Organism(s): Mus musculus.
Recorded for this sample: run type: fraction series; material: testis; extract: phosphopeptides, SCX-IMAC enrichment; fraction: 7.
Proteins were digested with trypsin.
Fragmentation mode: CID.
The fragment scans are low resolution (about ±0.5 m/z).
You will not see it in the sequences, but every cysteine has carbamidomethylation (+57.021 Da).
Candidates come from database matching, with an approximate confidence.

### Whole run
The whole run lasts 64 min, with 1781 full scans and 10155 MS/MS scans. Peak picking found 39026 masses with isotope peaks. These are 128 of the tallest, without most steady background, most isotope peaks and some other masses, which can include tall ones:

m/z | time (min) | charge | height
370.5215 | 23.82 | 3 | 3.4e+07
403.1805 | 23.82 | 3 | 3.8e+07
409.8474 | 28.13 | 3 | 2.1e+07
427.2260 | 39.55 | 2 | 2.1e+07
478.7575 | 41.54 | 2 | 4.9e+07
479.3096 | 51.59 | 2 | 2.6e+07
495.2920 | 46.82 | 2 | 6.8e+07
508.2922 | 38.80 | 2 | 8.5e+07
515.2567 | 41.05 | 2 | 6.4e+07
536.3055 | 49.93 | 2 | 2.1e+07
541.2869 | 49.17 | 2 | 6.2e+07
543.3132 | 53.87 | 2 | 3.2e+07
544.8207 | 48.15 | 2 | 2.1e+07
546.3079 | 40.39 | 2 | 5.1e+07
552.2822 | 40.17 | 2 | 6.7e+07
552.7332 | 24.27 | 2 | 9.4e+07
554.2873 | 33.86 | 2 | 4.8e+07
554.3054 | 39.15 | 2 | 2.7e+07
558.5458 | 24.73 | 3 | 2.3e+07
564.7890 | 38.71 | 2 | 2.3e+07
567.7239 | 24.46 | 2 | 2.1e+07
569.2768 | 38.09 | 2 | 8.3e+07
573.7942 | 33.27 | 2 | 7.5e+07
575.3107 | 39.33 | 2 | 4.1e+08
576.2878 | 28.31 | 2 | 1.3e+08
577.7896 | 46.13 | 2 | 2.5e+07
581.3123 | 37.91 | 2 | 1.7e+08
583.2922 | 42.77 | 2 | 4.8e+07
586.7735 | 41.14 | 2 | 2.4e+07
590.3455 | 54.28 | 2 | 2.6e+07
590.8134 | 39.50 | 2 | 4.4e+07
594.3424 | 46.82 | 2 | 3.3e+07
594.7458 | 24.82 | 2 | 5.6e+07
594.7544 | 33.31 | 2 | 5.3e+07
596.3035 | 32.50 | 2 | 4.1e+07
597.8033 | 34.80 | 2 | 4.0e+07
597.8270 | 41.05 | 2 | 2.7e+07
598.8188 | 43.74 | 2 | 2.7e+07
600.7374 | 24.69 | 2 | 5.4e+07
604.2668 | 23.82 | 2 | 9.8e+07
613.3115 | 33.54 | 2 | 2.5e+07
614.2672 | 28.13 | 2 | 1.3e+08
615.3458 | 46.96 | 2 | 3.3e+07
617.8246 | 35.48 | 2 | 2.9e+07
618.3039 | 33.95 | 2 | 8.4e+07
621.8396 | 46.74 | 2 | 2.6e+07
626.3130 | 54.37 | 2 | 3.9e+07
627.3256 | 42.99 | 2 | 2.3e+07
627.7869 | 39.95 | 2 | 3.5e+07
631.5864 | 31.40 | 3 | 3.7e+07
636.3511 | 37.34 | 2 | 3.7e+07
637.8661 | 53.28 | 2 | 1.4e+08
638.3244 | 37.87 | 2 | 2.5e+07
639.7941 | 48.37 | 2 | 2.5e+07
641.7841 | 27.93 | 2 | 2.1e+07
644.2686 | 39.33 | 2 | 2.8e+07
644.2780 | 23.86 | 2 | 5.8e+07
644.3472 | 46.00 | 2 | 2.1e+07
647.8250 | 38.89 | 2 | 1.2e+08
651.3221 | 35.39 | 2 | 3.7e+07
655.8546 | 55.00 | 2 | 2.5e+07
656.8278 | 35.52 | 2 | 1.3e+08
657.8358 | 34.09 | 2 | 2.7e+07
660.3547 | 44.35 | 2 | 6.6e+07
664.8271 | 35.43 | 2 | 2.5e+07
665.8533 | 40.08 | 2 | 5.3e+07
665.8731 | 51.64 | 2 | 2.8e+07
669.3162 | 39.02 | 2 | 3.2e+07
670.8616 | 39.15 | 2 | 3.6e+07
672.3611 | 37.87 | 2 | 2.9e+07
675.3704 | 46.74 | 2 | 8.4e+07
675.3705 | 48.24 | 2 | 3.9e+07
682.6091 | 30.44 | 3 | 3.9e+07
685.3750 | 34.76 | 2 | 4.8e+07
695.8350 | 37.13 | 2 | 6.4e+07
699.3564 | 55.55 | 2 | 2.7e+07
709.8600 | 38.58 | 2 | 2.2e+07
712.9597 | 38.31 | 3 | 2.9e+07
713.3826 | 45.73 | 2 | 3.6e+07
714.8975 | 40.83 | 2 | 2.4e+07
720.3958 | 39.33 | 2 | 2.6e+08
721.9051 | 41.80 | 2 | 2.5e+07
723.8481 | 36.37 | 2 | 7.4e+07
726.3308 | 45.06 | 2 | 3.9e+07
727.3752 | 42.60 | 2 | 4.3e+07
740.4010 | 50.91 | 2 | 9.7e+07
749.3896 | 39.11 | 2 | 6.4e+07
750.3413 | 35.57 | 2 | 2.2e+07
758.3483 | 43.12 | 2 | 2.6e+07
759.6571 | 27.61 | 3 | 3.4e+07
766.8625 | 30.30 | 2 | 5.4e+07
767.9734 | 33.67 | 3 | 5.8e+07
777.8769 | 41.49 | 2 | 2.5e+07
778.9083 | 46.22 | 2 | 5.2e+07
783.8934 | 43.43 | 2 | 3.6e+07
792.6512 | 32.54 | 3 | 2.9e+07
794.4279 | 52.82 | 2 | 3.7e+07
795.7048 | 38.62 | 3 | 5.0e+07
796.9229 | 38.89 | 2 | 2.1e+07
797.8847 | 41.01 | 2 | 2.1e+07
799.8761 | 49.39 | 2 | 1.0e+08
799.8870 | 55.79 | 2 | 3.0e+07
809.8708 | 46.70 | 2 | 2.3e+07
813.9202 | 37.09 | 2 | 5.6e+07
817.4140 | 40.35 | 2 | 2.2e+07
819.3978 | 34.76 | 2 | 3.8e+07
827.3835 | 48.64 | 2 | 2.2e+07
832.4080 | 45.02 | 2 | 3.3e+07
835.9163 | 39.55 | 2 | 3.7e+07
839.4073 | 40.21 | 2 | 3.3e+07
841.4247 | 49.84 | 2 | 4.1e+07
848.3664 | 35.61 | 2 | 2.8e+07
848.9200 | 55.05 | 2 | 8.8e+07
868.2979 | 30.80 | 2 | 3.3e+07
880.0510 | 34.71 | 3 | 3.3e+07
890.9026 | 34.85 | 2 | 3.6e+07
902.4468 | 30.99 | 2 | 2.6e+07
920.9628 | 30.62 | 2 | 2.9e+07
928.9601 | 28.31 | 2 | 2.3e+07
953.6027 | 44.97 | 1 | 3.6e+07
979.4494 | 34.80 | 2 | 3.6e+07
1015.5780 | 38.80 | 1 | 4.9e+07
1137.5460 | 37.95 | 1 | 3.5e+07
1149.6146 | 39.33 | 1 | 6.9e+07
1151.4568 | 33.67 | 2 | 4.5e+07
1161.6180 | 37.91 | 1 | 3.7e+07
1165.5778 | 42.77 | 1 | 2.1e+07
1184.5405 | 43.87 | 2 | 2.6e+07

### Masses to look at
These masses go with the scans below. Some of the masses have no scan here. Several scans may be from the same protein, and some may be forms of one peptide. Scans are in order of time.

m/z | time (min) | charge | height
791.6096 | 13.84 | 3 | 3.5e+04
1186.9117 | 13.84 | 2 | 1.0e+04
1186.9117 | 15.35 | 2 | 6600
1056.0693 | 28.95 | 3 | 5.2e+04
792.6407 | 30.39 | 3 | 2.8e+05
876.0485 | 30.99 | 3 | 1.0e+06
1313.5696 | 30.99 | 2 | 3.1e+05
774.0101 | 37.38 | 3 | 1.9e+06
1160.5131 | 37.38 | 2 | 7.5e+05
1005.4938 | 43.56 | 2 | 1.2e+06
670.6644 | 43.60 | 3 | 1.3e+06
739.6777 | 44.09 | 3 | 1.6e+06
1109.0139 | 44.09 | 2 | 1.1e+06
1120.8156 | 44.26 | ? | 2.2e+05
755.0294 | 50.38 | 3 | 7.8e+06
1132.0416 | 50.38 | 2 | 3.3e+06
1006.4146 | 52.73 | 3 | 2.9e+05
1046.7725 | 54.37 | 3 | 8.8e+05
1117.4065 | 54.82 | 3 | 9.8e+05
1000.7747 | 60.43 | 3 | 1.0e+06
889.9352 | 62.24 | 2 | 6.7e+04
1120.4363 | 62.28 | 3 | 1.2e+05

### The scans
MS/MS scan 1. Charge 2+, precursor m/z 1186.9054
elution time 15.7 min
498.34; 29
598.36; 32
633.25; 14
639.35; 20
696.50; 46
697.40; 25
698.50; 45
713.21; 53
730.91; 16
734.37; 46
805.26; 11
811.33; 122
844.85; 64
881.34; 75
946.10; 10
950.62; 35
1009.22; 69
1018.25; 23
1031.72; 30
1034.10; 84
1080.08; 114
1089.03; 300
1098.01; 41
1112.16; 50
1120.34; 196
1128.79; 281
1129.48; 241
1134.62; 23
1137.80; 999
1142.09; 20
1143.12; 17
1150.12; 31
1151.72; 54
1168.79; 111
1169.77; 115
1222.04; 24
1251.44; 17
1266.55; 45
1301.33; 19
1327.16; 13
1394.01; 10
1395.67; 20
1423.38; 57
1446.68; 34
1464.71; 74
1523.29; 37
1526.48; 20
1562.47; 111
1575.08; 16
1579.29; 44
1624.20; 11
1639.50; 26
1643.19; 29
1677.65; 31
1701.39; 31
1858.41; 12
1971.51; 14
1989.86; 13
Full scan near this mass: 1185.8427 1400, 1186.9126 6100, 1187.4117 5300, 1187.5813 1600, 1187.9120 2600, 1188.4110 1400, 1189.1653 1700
Best hit: RENDT[Phospho]DS[Phospho]EDNSSETSNQER
Probability correct: 0.99
Other contenders: nothing close
Source protein: Cullin-4B (Cul4b, A2A432)
Ion assignments: 498.34 b4-NH3; 598.36 b5-H3PO4; 633.25 y5; 696.50 b5; 697.40 b5 iso1; 698.50 y12 2+; 713.21 b6-H3PO4; 734.37 y6; 811.33 b6; 950.62 y8; 1009.22 b8-H3PO4; 1089.03 b8-H2O; 1134.62 y10-NH3; 1137.80 precursor-H3PO4 2+; 1151.72 y10; 1266.55 y11; 1395.67 y12; 1423.38 b11; 1464.71 y13-H3PO4; 1562.47 y13; 1639.50 b13; 1677.65 y14; 1989.86 y17-H3PO4

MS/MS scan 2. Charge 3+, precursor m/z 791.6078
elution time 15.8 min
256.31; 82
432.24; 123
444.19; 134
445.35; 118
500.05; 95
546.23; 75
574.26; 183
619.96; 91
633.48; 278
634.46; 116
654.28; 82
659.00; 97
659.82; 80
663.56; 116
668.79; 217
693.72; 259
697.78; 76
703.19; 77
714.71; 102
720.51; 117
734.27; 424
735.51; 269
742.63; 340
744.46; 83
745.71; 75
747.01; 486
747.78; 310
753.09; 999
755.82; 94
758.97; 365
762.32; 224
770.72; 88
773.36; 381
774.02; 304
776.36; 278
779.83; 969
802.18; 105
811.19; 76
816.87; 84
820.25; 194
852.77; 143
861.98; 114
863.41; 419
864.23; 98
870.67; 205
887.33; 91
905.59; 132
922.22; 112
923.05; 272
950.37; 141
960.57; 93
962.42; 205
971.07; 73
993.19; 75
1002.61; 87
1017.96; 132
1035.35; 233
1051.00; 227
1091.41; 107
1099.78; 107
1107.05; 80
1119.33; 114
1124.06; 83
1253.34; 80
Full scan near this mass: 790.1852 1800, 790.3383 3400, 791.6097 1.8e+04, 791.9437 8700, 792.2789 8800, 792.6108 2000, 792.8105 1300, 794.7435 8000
The same neutral mass as scan 1, in a different charge state and at about the same time. Shared peaks include scan 1's b6, y5, y6 and y8.
Best hit: RENDT[Phospho]DS[Phospho]EDNSSETSNQER
Probability correct: 0.85
Other contenders: RENDTDS[Phospho]EDNS[Phospho]SETSNQER 0.05; RENDT[Phospho]DSEDNS[Phospho]SETSNQER 0.05
The site of the modification is ambiguous.
Source protein: Cullin-4B (Cul4b, A2A432)
Ion assignments (best match): 432.24 y3; 546.23 y4; 619.96 b10-H3PO4 2+; 633.48 y5; 634.46 y5 iso1; 668.79 b10 2+; 703.19 b11-H2O 2+; 734.27 y6; 755.82 b12 2+; 758.97 precursor-H3PO4 3+; 811.19 b6; 820.25 b13 2+; 861.98 b14-H2O 2+; 863.41 y7; 864.23 y7 iso1; 870.67 b14 2+; 922.22 b16-H3PO4 2+; 950.37 y8; 962.42 b16-H2O 2+; 971.07 b16 2+; 1035.35 b17 2+ or y17-H2O 2+; 1051.00 b18-H3PO4 2+; 1099.78 b18 2+ or y18-H2O 2+

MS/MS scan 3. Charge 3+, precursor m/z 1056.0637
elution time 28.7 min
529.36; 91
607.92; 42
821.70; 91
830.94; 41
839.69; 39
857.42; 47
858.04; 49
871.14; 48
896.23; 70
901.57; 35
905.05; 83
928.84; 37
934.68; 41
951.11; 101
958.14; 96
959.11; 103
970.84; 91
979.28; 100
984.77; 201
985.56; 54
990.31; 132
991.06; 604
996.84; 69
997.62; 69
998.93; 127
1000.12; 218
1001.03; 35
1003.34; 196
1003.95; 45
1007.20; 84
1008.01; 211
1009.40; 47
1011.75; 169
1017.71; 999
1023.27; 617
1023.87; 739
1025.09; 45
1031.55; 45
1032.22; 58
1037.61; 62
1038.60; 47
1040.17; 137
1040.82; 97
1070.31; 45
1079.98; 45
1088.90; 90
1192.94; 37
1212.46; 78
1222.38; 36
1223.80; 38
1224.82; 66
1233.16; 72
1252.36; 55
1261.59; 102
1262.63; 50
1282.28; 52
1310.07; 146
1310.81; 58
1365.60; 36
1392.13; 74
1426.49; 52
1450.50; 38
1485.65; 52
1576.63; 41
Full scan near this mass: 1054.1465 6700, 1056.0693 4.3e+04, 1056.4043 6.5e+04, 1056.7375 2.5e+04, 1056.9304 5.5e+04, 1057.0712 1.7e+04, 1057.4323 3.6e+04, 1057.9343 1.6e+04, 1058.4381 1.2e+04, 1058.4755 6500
Best hit: no peptide assigned

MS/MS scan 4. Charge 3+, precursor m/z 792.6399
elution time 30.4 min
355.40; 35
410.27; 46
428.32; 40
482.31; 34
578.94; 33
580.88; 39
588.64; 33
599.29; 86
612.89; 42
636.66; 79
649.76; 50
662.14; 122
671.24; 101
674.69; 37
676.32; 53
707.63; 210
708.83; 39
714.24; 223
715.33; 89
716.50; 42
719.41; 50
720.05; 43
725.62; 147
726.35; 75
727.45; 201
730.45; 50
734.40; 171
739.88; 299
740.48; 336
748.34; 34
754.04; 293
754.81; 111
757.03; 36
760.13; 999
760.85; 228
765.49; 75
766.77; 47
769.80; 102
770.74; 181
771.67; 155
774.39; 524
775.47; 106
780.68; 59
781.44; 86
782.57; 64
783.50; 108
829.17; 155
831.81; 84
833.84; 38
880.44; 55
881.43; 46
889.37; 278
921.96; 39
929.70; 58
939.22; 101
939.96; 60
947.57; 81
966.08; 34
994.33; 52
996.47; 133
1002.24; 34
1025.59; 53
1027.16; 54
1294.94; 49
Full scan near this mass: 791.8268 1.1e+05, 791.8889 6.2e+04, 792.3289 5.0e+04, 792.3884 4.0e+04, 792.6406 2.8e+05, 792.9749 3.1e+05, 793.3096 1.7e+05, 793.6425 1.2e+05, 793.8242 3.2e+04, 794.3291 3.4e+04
Best hit: TGPEDVDDPQHCSGS[Phospho]PEDTPR
Probability correct: 0.85
Other contenders: TGPEDVDDPQHCSGSPEDT[Phospho]PR 0.15
The site of the modification is ambiguous.
Source protein: Dedicator of cytokinesis protein 6 (Dock6, Q8VDR9)
Ion assignments (best match): 599.29 b6; 612.89 y11-H3PO4 2+; 662.14 y11 2+; 676.32 b12 2+; 714.24 y6 or b7; 725.62 y12 2+ or y13-H3PO4 2+; 748.34 b14 2+; 760.13 precursor-H3PO4 3+; 774.39 y13 2+; 829.17 b8; 831.81 y14 2+ or b15 2+; 889.37 y15 2+; 939.22 y16 2+; 947.57 y17-H3PO4 2+; 996.47 y17 2+; 1002.24 b18 2+

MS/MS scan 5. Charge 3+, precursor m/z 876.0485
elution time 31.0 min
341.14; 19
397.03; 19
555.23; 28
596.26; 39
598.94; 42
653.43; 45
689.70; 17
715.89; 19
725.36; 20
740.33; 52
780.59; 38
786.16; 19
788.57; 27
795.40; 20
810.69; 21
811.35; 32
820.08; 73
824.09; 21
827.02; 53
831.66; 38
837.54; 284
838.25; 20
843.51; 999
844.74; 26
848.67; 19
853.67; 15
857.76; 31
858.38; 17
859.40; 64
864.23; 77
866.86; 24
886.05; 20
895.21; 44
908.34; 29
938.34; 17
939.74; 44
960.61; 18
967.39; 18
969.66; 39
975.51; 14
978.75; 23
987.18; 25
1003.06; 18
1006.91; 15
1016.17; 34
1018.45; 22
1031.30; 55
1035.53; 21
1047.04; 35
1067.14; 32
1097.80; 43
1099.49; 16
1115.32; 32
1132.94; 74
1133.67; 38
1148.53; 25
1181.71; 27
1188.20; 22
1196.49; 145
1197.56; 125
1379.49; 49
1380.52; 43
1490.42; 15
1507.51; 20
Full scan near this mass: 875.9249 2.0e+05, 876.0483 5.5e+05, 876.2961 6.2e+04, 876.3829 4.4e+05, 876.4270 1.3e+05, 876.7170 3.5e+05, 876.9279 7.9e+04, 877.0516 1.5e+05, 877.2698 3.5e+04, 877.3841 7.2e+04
Best hit: S[Phospho]PPATGSAYGSSQKEESAASGGAAYSK
Probability correct: 0.98
Other contenders: nothing close
Source protein: Thyroid hormone receptor-associated protein 3 (Thrap3, Q569Z6)
Ion assignments: 596.26 y6; 653.43 y7; 740.33 y8; 780.59 b16-H3PO4 2+; 811.35 y9; 824.09 b17-H3PO4 2+; 843.51 precursor-H3PO4 3+; 859.40 b18-H3PO4 2+; 895.21 b19-H3PO4 2+; 939.74 y19 2+; 1016.17 b21 2+; 1018.45 y21 2+; 1031.30 b23-H3PO4 2+; 1047.04 y22 2+; 1097.80 y23 2+; 1181.71 y25 2+

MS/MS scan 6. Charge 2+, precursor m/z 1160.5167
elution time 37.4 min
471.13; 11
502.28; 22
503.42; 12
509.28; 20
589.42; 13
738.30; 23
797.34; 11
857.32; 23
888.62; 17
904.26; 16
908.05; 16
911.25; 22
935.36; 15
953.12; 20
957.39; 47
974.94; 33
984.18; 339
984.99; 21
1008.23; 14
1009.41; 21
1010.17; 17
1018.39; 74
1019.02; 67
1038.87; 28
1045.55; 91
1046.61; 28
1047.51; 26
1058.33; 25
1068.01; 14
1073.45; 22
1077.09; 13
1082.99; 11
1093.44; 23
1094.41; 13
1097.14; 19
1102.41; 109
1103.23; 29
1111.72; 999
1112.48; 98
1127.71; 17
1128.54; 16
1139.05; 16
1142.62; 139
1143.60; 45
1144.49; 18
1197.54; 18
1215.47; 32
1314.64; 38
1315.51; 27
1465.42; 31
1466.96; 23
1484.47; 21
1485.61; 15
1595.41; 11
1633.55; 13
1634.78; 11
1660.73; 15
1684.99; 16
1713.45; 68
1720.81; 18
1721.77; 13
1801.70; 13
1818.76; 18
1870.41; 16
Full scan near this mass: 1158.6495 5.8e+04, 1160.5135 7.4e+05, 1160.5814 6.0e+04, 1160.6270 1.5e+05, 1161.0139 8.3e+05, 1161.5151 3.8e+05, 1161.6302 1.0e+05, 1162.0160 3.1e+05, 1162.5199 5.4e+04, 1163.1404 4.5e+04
Best hit: SVS[Phospho]PGVTQAVVEEHCASPEEK
Probability correct: 0.95
Other contenders: S[Phospho]VSPGVTQAVVEEHCASPEEK 0.05
The site of the modification is ambiguous.
Source protein: Microtubule-associated protein 1B (Map1b, P14873)
Ion assignments (best match): 502.28 y4; 509.28 b6-H3PO4; 738.30 b8-H3PO4; 957.39 y8; 974.94 y18-H2O 2+; 984.18 y18 2+; 1018.39 y19-H3PO4 2+; 1111.72 precursor-H3PO4 2+; 1215.47 y10; 1314.64 y11; 1315.51 y11 iso1; 1484.47 y13; 1485.61 y13 iso1; 1720.81 b17-H3PO4; 1721.77 b17-H3PO4 iso1

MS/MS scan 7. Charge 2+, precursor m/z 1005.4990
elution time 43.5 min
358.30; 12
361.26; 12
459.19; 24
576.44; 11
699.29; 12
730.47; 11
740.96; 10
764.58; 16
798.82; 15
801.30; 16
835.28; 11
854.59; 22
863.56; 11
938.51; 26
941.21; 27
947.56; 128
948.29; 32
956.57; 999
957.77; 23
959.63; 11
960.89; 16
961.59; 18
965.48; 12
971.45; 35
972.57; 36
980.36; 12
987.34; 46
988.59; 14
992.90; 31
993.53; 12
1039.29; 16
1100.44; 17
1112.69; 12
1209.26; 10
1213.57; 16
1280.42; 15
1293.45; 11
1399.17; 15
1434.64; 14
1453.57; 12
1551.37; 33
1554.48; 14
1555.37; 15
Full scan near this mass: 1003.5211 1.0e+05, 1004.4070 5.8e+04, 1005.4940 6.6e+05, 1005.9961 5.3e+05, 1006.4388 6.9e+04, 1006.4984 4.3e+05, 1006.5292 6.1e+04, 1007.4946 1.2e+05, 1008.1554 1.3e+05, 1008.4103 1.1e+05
Best hit: VSES[Phospho]EGKLEGLATAVTPNK
Probability correct: 0.90
Other contenders: VS[Phospho]ESEGKLEGLATAVTPNK 0.05
The site of the modification is ambiguous.
Source protein: Oxysterol-binding protein-related protein 11 (Osbpl11, Q8CI95)
Ion assignments (best match): 459.19 y4; 699.29 b7-H3PO4; 801.30 y8; 941.21 b9-H3PO4; 956.57 precursor-H3PO4 2+; 971.45 y10; 1039.29 b9; 1280.42 b12; 1453.57 b15-H3PO4

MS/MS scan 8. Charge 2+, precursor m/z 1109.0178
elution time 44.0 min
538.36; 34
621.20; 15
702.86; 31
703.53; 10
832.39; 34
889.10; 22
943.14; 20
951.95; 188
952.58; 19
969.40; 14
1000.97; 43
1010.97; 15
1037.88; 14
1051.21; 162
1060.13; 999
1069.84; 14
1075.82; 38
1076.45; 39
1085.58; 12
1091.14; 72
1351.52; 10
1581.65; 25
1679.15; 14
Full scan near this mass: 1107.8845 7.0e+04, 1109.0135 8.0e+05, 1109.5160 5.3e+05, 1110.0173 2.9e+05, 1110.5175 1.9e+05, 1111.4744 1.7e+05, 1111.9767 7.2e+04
Best hit: TDGS[Phospho]ISGDRQPVTVADYISR
Probability correct: 0.85
Other contenders: nothing close
Source protein: FMR1 autosomal homolog 2 (Fxr2, A0A991EKZ2)
Ion assignments: 538.36 y4; 702.86 y12 2+; 832.39 y15 2+; 889.10 y16 2+; 951.95 y18-H3PO4 2+; 969.40 b9; 1000.97 y18 2+; 1060.13 precursor-H3PO4 2+; 1581.65 b16-H3PO4

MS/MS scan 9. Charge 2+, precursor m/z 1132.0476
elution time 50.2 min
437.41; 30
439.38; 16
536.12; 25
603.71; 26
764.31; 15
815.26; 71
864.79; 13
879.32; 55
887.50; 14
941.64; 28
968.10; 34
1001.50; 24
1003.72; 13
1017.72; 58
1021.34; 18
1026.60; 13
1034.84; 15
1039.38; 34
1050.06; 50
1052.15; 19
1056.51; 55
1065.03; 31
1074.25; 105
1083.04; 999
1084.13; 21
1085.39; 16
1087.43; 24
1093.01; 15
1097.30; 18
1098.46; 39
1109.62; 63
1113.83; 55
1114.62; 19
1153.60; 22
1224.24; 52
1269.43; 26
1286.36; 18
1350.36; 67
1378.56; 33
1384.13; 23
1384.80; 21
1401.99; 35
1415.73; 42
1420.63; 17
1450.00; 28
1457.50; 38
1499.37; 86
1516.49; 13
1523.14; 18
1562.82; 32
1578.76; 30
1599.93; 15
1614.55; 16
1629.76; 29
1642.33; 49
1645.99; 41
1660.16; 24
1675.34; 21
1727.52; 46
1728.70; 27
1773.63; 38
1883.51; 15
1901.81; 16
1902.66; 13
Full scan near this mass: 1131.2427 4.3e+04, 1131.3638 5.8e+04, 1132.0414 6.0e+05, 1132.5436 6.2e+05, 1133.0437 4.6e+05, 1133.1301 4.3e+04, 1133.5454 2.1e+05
Best hit: LPLIVIDDDDDGS[Phospho]PDLKNTK
Probability correct: 0.99
Other contenders: nothing close
Source protein: Germ cell nuclear acidic protein (Gcna, A0A1D9BZF0)
Ion assignments: 536.12 b5; 764.31 b7; 815.26 y7; 879.32 b8; 1039.38 y9; 1056.51 y10-H3PO4; 1083.04 precursor-H3PO4 2+; 1269.43 y11; 1286.36 y12-H3PO4; 1350.36 b13-H3PO4; 1499.37 y13; 1516.49 y14-H3PO4; 1727.52 y15; 1773.63 b16; 1901.81 b17; 1902.66 b17 iso1

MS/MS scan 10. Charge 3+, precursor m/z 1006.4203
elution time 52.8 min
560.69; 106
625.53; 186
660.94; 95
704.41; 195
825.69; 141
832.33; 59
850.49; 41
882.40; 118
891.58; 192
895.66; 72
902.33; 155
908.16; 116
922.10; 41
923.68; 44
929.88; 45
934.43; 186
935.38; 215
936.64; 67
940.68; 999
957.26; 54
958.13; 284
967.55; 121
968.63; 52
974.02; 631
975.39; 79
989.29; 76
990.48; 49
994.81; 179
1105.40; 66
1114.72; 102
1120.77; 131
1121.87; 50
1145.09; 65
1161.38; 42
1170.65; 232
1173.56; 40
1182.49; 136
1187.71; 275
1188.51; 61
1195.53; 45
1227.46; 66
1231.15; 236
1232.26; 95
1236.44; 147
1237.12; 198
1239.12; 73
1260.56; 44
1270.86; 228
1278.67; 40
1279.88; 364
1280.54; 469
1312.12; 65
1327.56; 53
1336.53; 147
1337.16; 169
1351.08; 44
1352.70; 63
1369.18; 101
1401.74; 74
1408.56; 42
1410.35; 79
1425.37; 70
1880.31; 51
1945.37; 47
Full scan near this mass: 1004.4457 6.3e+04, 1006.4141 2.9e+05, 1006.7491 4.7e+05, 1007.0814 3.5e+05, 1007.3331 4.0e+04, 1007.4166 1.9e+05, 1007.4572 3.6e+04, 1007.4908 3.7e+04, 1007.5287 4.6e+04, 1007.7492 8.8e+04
Best hit: VVFLSDES[Phospho]S[Phospho]EDELSAEMTEEETPKR
Probability correct: 0.80
Other contenders: VVFLS[Phospho]DES[Phospho]SEDELSAEMTEEETPKR 0.05; VVFLS[Phospho]DESS[Phospho]EDELSAEMTEEETPKR 0.05
The site of the modification is ambiguous.
Source protein: Condensin complex subunit 1 (Ncapd2, Q8K2Z4)
Ion assignments (best match): 560.69 y9 2+; 625.53 y10 2+; 660.94 y11 2+; 704.41 y12 2+; 825.69 y14 2+; 891.58 y22 3+; 940.68 y23 3+ or b16-H2O 2+; 957.26 b8; 967.55 y24-H2O 3+; 974.02 precursor-H3PO4 3+; 1105.40 y18-H2O 2+; 1114.72 y18 2+; 1120.77 y9 or b19-H2O 2+; 1187.71 y20-H3PO4 2+; 1227.46 y20-H2O 2+; 1231.15 y21-H3PO4 2+; 1236.44 y20 2+; 1260.56 b22-H3PO4 2+; 1279.88 y21 2+; 1327.56 y22-H2O 2+; 1336.53 y22 2+

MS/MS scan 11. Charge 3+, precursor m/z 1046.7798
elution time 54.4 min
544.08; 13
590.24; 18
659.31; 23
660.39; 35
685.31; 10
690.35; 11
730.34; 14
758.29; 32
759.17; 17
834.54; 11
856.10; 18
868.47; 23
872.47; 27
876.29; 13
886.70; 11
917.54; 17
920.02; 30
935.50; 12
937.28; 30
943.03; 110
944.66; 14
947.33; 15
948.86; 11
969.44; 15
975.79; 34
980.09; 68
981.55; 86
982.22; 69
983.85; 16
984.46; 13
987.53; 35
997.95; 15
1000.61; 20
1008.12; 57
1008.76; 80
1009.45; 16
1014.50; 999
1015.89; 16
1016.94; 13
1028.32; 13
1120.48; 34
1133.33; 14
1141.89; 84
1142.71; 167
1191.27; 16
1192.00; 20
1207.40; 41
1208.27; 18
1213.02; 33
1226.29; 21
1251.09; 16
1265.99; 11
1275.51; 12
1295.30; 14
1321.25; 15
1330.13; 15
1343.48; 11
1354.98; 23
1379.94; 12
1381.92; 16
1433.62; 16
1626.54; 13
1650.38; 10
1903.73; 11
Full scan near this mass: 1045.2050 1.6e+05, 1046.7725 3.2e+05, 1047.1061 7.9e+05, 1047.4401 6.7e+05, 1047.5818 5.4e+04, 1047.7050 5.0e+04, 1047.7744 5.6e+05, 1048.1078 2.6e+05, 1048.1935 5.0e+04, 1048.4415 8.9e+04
Best hit: TLS[Phospho]AHS[Phospho]VPNISGAACSAFSPFGCPYSHR
Probability correct: 0.60
Other contenders: T[Phospho]LSAHS[Phospho]VPNISGAACSAFSPFGCPYSHR 0.35
The site of the modification is ambiguous.
Source protein: Protein ITPRID2 (Itprid2, Q922B9)
Ion assignments (best match): 758.29 b7-H3PO4; 759.17 b7-H3PO4 iso1; 872.47 y15 2+; 920.02 y25 3+; 943.03 y26-H3PO4 3+; 980.09 y18 2+; 1014.50 precursor-H3PO4 3+; 1120.48 y9; 1141.89 y21 2+; 1207.40 y10; 1208.27 y10 iso1; 1226.29 y23-H3PO4 2+

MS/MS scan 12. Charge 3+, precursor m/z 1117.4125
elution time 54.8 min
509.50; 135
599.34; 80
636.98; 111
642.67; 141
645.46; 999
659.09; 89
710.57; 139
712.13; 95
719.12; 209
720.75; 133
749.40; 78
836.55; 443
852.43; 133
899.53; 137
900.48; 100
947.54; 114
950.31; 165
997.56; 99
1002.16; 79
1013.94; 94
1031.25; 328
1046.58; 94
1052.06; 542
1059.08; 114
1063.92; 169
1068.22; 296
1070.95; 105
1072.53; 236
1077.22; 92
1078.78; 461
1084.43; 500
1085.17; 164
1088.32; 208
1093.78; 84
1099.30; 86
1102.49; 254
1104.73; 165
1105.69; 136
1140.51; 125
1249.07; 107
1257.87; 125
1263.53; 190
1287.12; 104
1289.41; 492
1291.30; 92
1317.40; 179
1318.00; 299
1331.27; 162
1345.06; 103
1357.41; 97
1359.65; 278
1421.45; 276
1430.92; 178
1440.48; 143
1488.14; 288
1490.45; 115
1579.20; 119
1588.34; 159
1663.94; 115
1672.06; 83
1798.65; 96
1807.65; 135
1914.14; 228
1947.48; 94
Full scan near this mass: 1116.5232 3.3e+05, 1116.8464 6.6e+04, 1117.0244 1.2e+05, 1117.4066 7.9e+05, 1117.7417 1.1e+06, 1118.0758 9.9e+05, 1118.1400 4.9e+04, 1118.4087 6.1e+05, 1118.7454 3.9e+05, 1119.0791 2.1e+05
Best hit: WTSDEEDKS[Phospho]S[Phospho]DDDDEFPELNGPFCAER
Probability correct: 0.30
Other contenders: WTS[Phospho]DEEDKS[Phospho]SDDDDEFPELNGPFCAER 0.20; WTS[Phospho]DEEDKSS[Phospho]DDDDEFPELNGPFCAER 0.15; WT[Phospho]SDEEDKS[Phospho]SDDDDEFPELNGPFCAER 0.10
The site of the modification is ambiguous.
Source protein: Leucine-rich repeat-containing protein 46 (Lrrc46, Q9DAP0), if the peptide is right
Ion assignments (best match): 645.46 y11 2+; 720.75 b11 2+; 836.55 y7; 950.31 y8; 1031.25 b16 2+; 1070.95 b17-H2O 2+; 1084.43 precursor-H3PO4 3+; 1249.07 b20-H2O 2+; 1257.87 b20 2+; 1289.41 y11; 1317.40 y22-H3PO4 2+; 1357.41 y22-H2O 2+; 1359.65 b23-H3PO4 2+; 1430.92 y23 2+; 1440.48 b11; 1588.34 b26 2+

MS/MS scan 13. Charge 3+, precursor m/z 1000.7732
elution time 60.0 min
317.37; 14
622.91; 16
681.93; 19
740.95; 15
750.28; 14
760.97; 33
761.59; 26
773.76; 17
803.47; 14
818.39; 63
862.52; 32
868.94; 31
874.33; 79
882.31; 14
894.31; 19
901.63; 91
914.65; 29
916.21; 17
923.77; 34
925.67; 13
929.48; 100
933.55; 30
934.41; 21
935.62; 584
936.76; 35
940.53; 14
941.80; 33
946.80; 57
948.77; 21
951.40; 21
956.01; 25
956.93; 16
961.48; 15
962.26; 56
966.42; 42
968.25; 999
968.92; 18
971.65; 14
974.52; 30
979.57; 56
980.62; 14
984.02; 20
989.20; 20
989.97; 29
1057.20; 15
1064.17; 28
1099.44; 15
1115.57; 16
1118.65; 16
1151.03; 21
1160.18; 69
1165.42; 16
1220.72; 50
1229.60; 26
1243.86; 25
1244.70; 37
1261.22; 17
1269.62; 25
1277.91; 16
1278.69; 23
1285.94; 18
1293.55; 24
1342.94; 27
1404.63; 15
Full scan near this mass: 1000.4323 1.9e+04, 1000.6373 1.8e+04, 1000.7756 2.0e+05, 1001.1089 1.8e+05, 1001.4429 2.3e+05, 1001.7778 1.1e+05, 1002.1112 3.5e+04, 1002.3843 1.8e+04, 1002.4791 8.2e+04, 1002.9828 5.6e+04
Best hit: SLM[Oxidation]S[Phospho]S[Phospho]PEDLTKDFEELKAEEIDVAK
Probability correct: 0.35
Other contenders: S[Phospho]LM[Oxidation]SS[Phospho]PEDLTKDFEELKAEEIDVAK 0.35; SLM[Oxidation]SS[Phospho]PEDLT[Phospho]KDFEELKAEEIDVAK 0.10; S[Phospho]LM[Oxidation]S[Phospho]SPEDLTKDFEELKAEEIDVAK 0.05
The site of the modification is ambiguous.
Source protein: Microtubule-associated protein 1B (Map1b, P14873)
Ion assignments (best match): 760.97 y13 2+; 818.39 y14 2+; 874.33 y8; 901.63 y23-H3PO4 3+; 951.40 b16-H3PO4 2+; 968.25 precursor-H3PO4 3+; 1064.17 b17 2+; 1151.03 y20-H2O 2+; 1160.18 y20 2+; 1243.86 y21 2+; 1244.70 y11; 1293.55 b22-H3PO4 2+

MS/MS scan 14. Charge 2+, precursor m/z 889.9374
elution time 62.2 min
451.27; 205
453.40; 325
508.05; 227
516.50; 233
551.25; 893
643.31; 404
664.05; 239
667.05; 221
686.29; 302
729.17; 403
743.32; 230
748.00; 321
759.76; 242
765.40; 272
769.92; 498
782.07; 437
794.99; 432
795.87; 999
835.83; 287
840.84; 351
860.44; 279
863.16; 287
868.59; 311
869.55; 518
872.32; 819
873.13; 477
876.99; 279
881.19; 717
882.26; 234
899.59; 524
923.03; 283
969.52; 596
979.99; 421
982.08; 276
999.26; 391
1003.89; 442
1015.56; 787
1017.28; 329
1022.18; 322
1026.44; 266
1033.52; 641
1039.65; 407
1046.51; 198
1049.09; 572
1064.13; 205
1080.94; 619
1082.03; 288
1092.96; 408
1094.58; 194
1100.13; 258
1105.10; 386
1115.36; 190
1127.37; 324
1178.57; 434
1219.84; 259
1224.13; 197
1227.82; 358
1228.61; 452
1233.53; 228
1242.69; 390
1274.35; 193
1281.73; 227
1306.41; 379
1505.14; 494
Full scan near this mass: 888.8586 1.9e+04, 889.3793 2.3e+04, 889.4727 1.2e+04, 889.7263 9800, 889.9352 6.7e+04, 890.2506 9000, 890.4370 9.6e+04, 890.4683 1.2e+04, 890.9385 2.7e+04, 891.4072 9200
Best hit: [Gln->pyro-Glu]-QLQALMDESTQYLQK
Probability correct: 0.55
Other contenders: nothing close
Source protein: Kinetochore-associated protein DSN1 homolog (Dsn1, Q9CYC5), if the peptide is right
Ion assignments: 551.25 y4; 765.40 b7-H2O; 881.19 precursor-H2O 2+; 999.26 b9; 1094.58 y9-NH3; 1228.61 b11; 1242.69 y10

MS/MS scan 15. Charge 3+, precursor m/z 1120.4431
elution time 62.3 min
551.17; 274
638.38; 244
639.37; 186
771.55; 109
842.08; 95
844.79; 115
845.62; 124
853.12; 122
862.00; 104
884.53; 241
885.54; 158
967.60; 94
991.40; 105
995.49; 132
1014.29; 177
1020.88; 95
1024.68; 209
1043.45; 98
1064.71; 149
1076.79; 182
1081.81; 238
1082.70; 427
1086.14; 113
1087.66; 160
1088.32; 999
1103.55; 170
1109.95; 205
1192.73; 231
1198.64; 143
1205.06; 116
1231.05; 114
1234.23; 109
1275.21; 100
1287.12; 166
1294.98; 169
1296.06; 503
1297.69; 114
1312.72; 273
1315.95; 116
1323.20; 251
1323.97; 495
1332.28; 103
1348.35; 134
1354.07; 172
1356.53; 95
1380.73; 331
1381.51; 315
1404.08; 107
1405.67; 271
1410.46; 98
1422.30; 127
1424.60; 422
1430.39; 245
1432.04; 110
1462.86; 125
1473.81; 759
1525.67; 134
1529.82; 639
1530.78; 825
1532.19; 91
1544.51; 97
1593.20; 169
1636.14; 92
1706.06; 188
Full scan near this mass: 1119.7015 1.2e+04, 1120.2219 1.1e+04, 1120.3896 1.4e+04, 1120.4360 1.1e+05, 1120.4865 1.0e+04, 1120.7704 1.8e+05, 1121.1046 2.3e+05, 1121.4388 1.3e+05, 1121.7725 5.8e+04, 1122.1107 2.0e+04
Best hit: NWLSVDFNNWKDWEDDS[Phospho]DEDMSNFDR
Probability correct: 0.90
Other contenders: NWLSVDFNNWKDWEDDSDEDMS[Phospho]NFDR 0.05
The site of the modification is ambiguous.
Source protein: Prostaglandin E synthase 3 (Ptges3, Q9R0Q7)
Ion assignments (best match): 551.17 y4; 638.38 y5; 884.53 y7; 885.54 y7 iso1; 995.49 y8-H2O; 1082.70 y25 3+; 1192.73 y18 2+; 1287.12 b20-H2O 2+; 1296.06 b20 2+; 1312.72 b21-H3PO4 2+ or y11-H3PO4; 1323.20 y20 2+; 1380.73 y21 2+; 1410.46 y11; 1424.60 y23-H3PO4 2+; 1430.39 y22 2+; 1473.81 y23 2+; 1525.67 y12; 1529.82 y24 2+; 1544.51 b25-H3PO4 2+; 1593.20 b25 2+; 1706.06 b13

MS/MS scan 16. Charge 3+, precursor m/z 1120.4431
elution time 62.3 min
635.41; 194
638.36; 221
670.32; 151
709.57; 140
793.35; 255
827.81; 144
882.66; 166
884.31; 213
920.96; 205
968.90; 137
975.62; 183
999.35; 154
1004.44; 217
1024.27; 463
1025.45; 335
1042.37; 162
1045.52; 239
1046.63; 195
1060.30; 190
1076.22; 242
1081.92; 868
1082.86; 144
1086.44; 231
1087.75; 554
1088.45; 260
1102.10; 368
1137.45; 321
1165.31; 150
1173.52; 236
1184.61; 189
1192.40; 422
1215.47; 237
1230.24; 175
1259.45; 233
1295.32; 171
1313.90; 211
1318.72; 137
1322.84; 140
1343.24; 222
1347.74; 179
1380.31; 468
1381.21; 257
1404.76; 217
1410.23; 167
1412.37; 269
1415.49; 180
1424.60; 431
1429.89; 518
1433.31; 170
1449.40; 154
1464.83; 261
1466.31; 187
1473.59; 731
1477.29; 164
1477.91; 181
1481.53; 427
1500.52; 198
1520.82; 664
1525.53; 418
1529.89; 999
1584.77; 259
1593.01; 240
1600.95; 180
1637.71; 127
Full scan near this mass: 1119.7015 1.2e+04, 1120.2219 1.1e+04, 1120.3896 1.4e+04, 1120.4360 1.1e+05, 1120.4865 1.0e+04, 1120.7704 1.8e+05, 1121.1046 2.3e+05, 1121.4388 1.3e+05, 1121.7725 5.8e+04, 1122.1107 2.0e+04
Same precursor as scan 15 and at about the same time. The peaks in common include scan 15's y7, y12, y18 2+, y20 2+, y21 2+, y22 2+, y23 2+ and y24 2+.
Best hit: NWLSVDFNNWKDWEDDS[Phospho]DEDMSNFDR
Probability correct: 0.90
Other contenders: NWLSVDFNNWKDWEDDSDEDMS[Phospho]NFDR 0.10
The site of the modification is ambiguous.
Source protein: Prostaglandin E synthase 3 (Ptges3, Q9R0Q7)
Ion assignments (best match): 638.36 y5; 827.81 y13 2+; 882.66 y20 3+; 884.31 y7; 920.96 y14 2+ or y21 3+; 975.62 b15 2+; 1042.37 y16 2+; 1086.44 y17-H3PO4 2+; 1087.75 precursor-H3PO4 3+; 1192.40 y18 2+; 1259.45 b10-NH3; 1295.32 y10; 1322.84 y20 2+; 1380.31 y21 2+; 1404.76 b11; 1424.60 y23-H3PO4 2+; 1429.89 y22 2+; 1473.59 y23 2+; 1525.53 y12; 1529.89 y24 2+; 1593.01 b25 2+

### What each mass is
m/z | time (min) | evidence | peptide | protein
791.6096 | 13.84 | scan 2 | RENDT[Phospho]DS[Phospho]EDNSSETSNQER (site uncertain) | Cul4b
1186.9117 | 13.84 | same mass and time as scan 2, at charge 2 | RENDT[Phospho]DS[Phospho]EDNSSETSNQER (site uncertain) | Cul4b
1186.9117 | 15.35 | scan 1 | RENDT[Phospho]DS[Phospho]EDNSSETSNQER | Cul4b
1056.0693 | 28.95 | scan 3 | no label | -
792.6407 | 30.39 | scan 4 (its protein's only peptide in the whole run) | TGPEDVDDPQHCSGS[Phospho]PEDTPR (site uncertain) | Dock6 (rests on one peptide)
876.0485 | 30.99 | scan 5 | S[Phospho]PPATGSAYGSSQKEESAASGGAAYSK | Thrap3
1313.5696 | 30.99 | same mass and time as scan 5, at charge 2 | S[Phospho]PPATGSAYGSSQKEESAASGGAAYSK | Thrap3
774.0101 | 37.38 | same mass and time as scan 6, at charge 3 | SVS[Phospho]PGVTQAVVEEHCASPEEK (site uncertain) | Map1b
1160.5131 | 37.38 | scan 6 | SVS[Phospho]PGVTQAVVEEHCASPEEK (site uncertain) | Map1b
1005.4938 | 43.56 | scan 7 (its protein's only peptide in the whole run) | VSES[Phospho]EGKLEGLATAVTPNK (site uncertain) | Osbpl11 (rests on one peptide)
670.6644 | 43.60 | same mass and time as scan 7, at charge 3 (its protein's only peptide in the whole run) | VSES[Phospho]EGKLEGLATAVTPNK (site uncertain) | Osbpl11 (rests on one peptide)
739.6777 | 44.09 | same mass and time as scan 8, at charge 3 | TDGS[Phospho]ISGDRQPVTVADYISR | Fxr2
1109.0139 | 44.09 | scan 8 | TDGS[Phospho]ISGDRQPVTVADYISR | Fxr2
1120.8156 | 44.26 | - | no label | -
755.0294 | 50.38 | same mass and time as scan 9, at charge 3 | LPLIVIDDDDDGS[Phospho]PDLKNTK | Gcna
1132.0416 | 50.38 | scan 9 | LPLIVIDDDDDGS[Phospho]PDLKNTK | Gcna
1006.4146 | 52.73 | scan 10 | VVFLSDES[Phospho]S[Phospho]EDELSAEMTEEETPKR (site uncertain) | Ncapd2
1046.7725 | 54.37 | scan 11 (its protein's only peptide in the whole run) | TLS[Phospho]AHS[Phospho]VPNISGAACSAFSPFGCPYSHR (site uncertain) | Itprid2 (rests on one peptide)
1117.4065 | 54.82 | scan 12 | WTSDEEDKS[Phospho]S[Phospho]DDDDEFPELNGPFCAER (only a guess) | Lrrc46, if the peptide is right
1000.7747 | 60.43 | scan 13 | SLM[Oxidation]S[Phospho]S[Phospho]PEDLTKDFEELKAEEIDVAK (site uncertain) | Map1b
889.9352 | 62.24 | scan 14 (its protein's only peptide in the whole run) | [Gln->pyro-Glu]-QLQALMDESTQYLQK (uncertain) | Dsn1, if the peptide is right (rests on one peptide)
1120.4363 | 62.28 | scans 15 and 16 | NWLSVDFNNWKDWEDDS[Phospho]DEDMSNFDR (site uncertain) | Ptges3

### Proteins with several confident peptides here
- Scans 6 and 13: 2 peptides of Microtubule-associated protein 1B (Map1b, P14873). These scans cover residues 825-849 and 1291-1311 of its 2464 residues.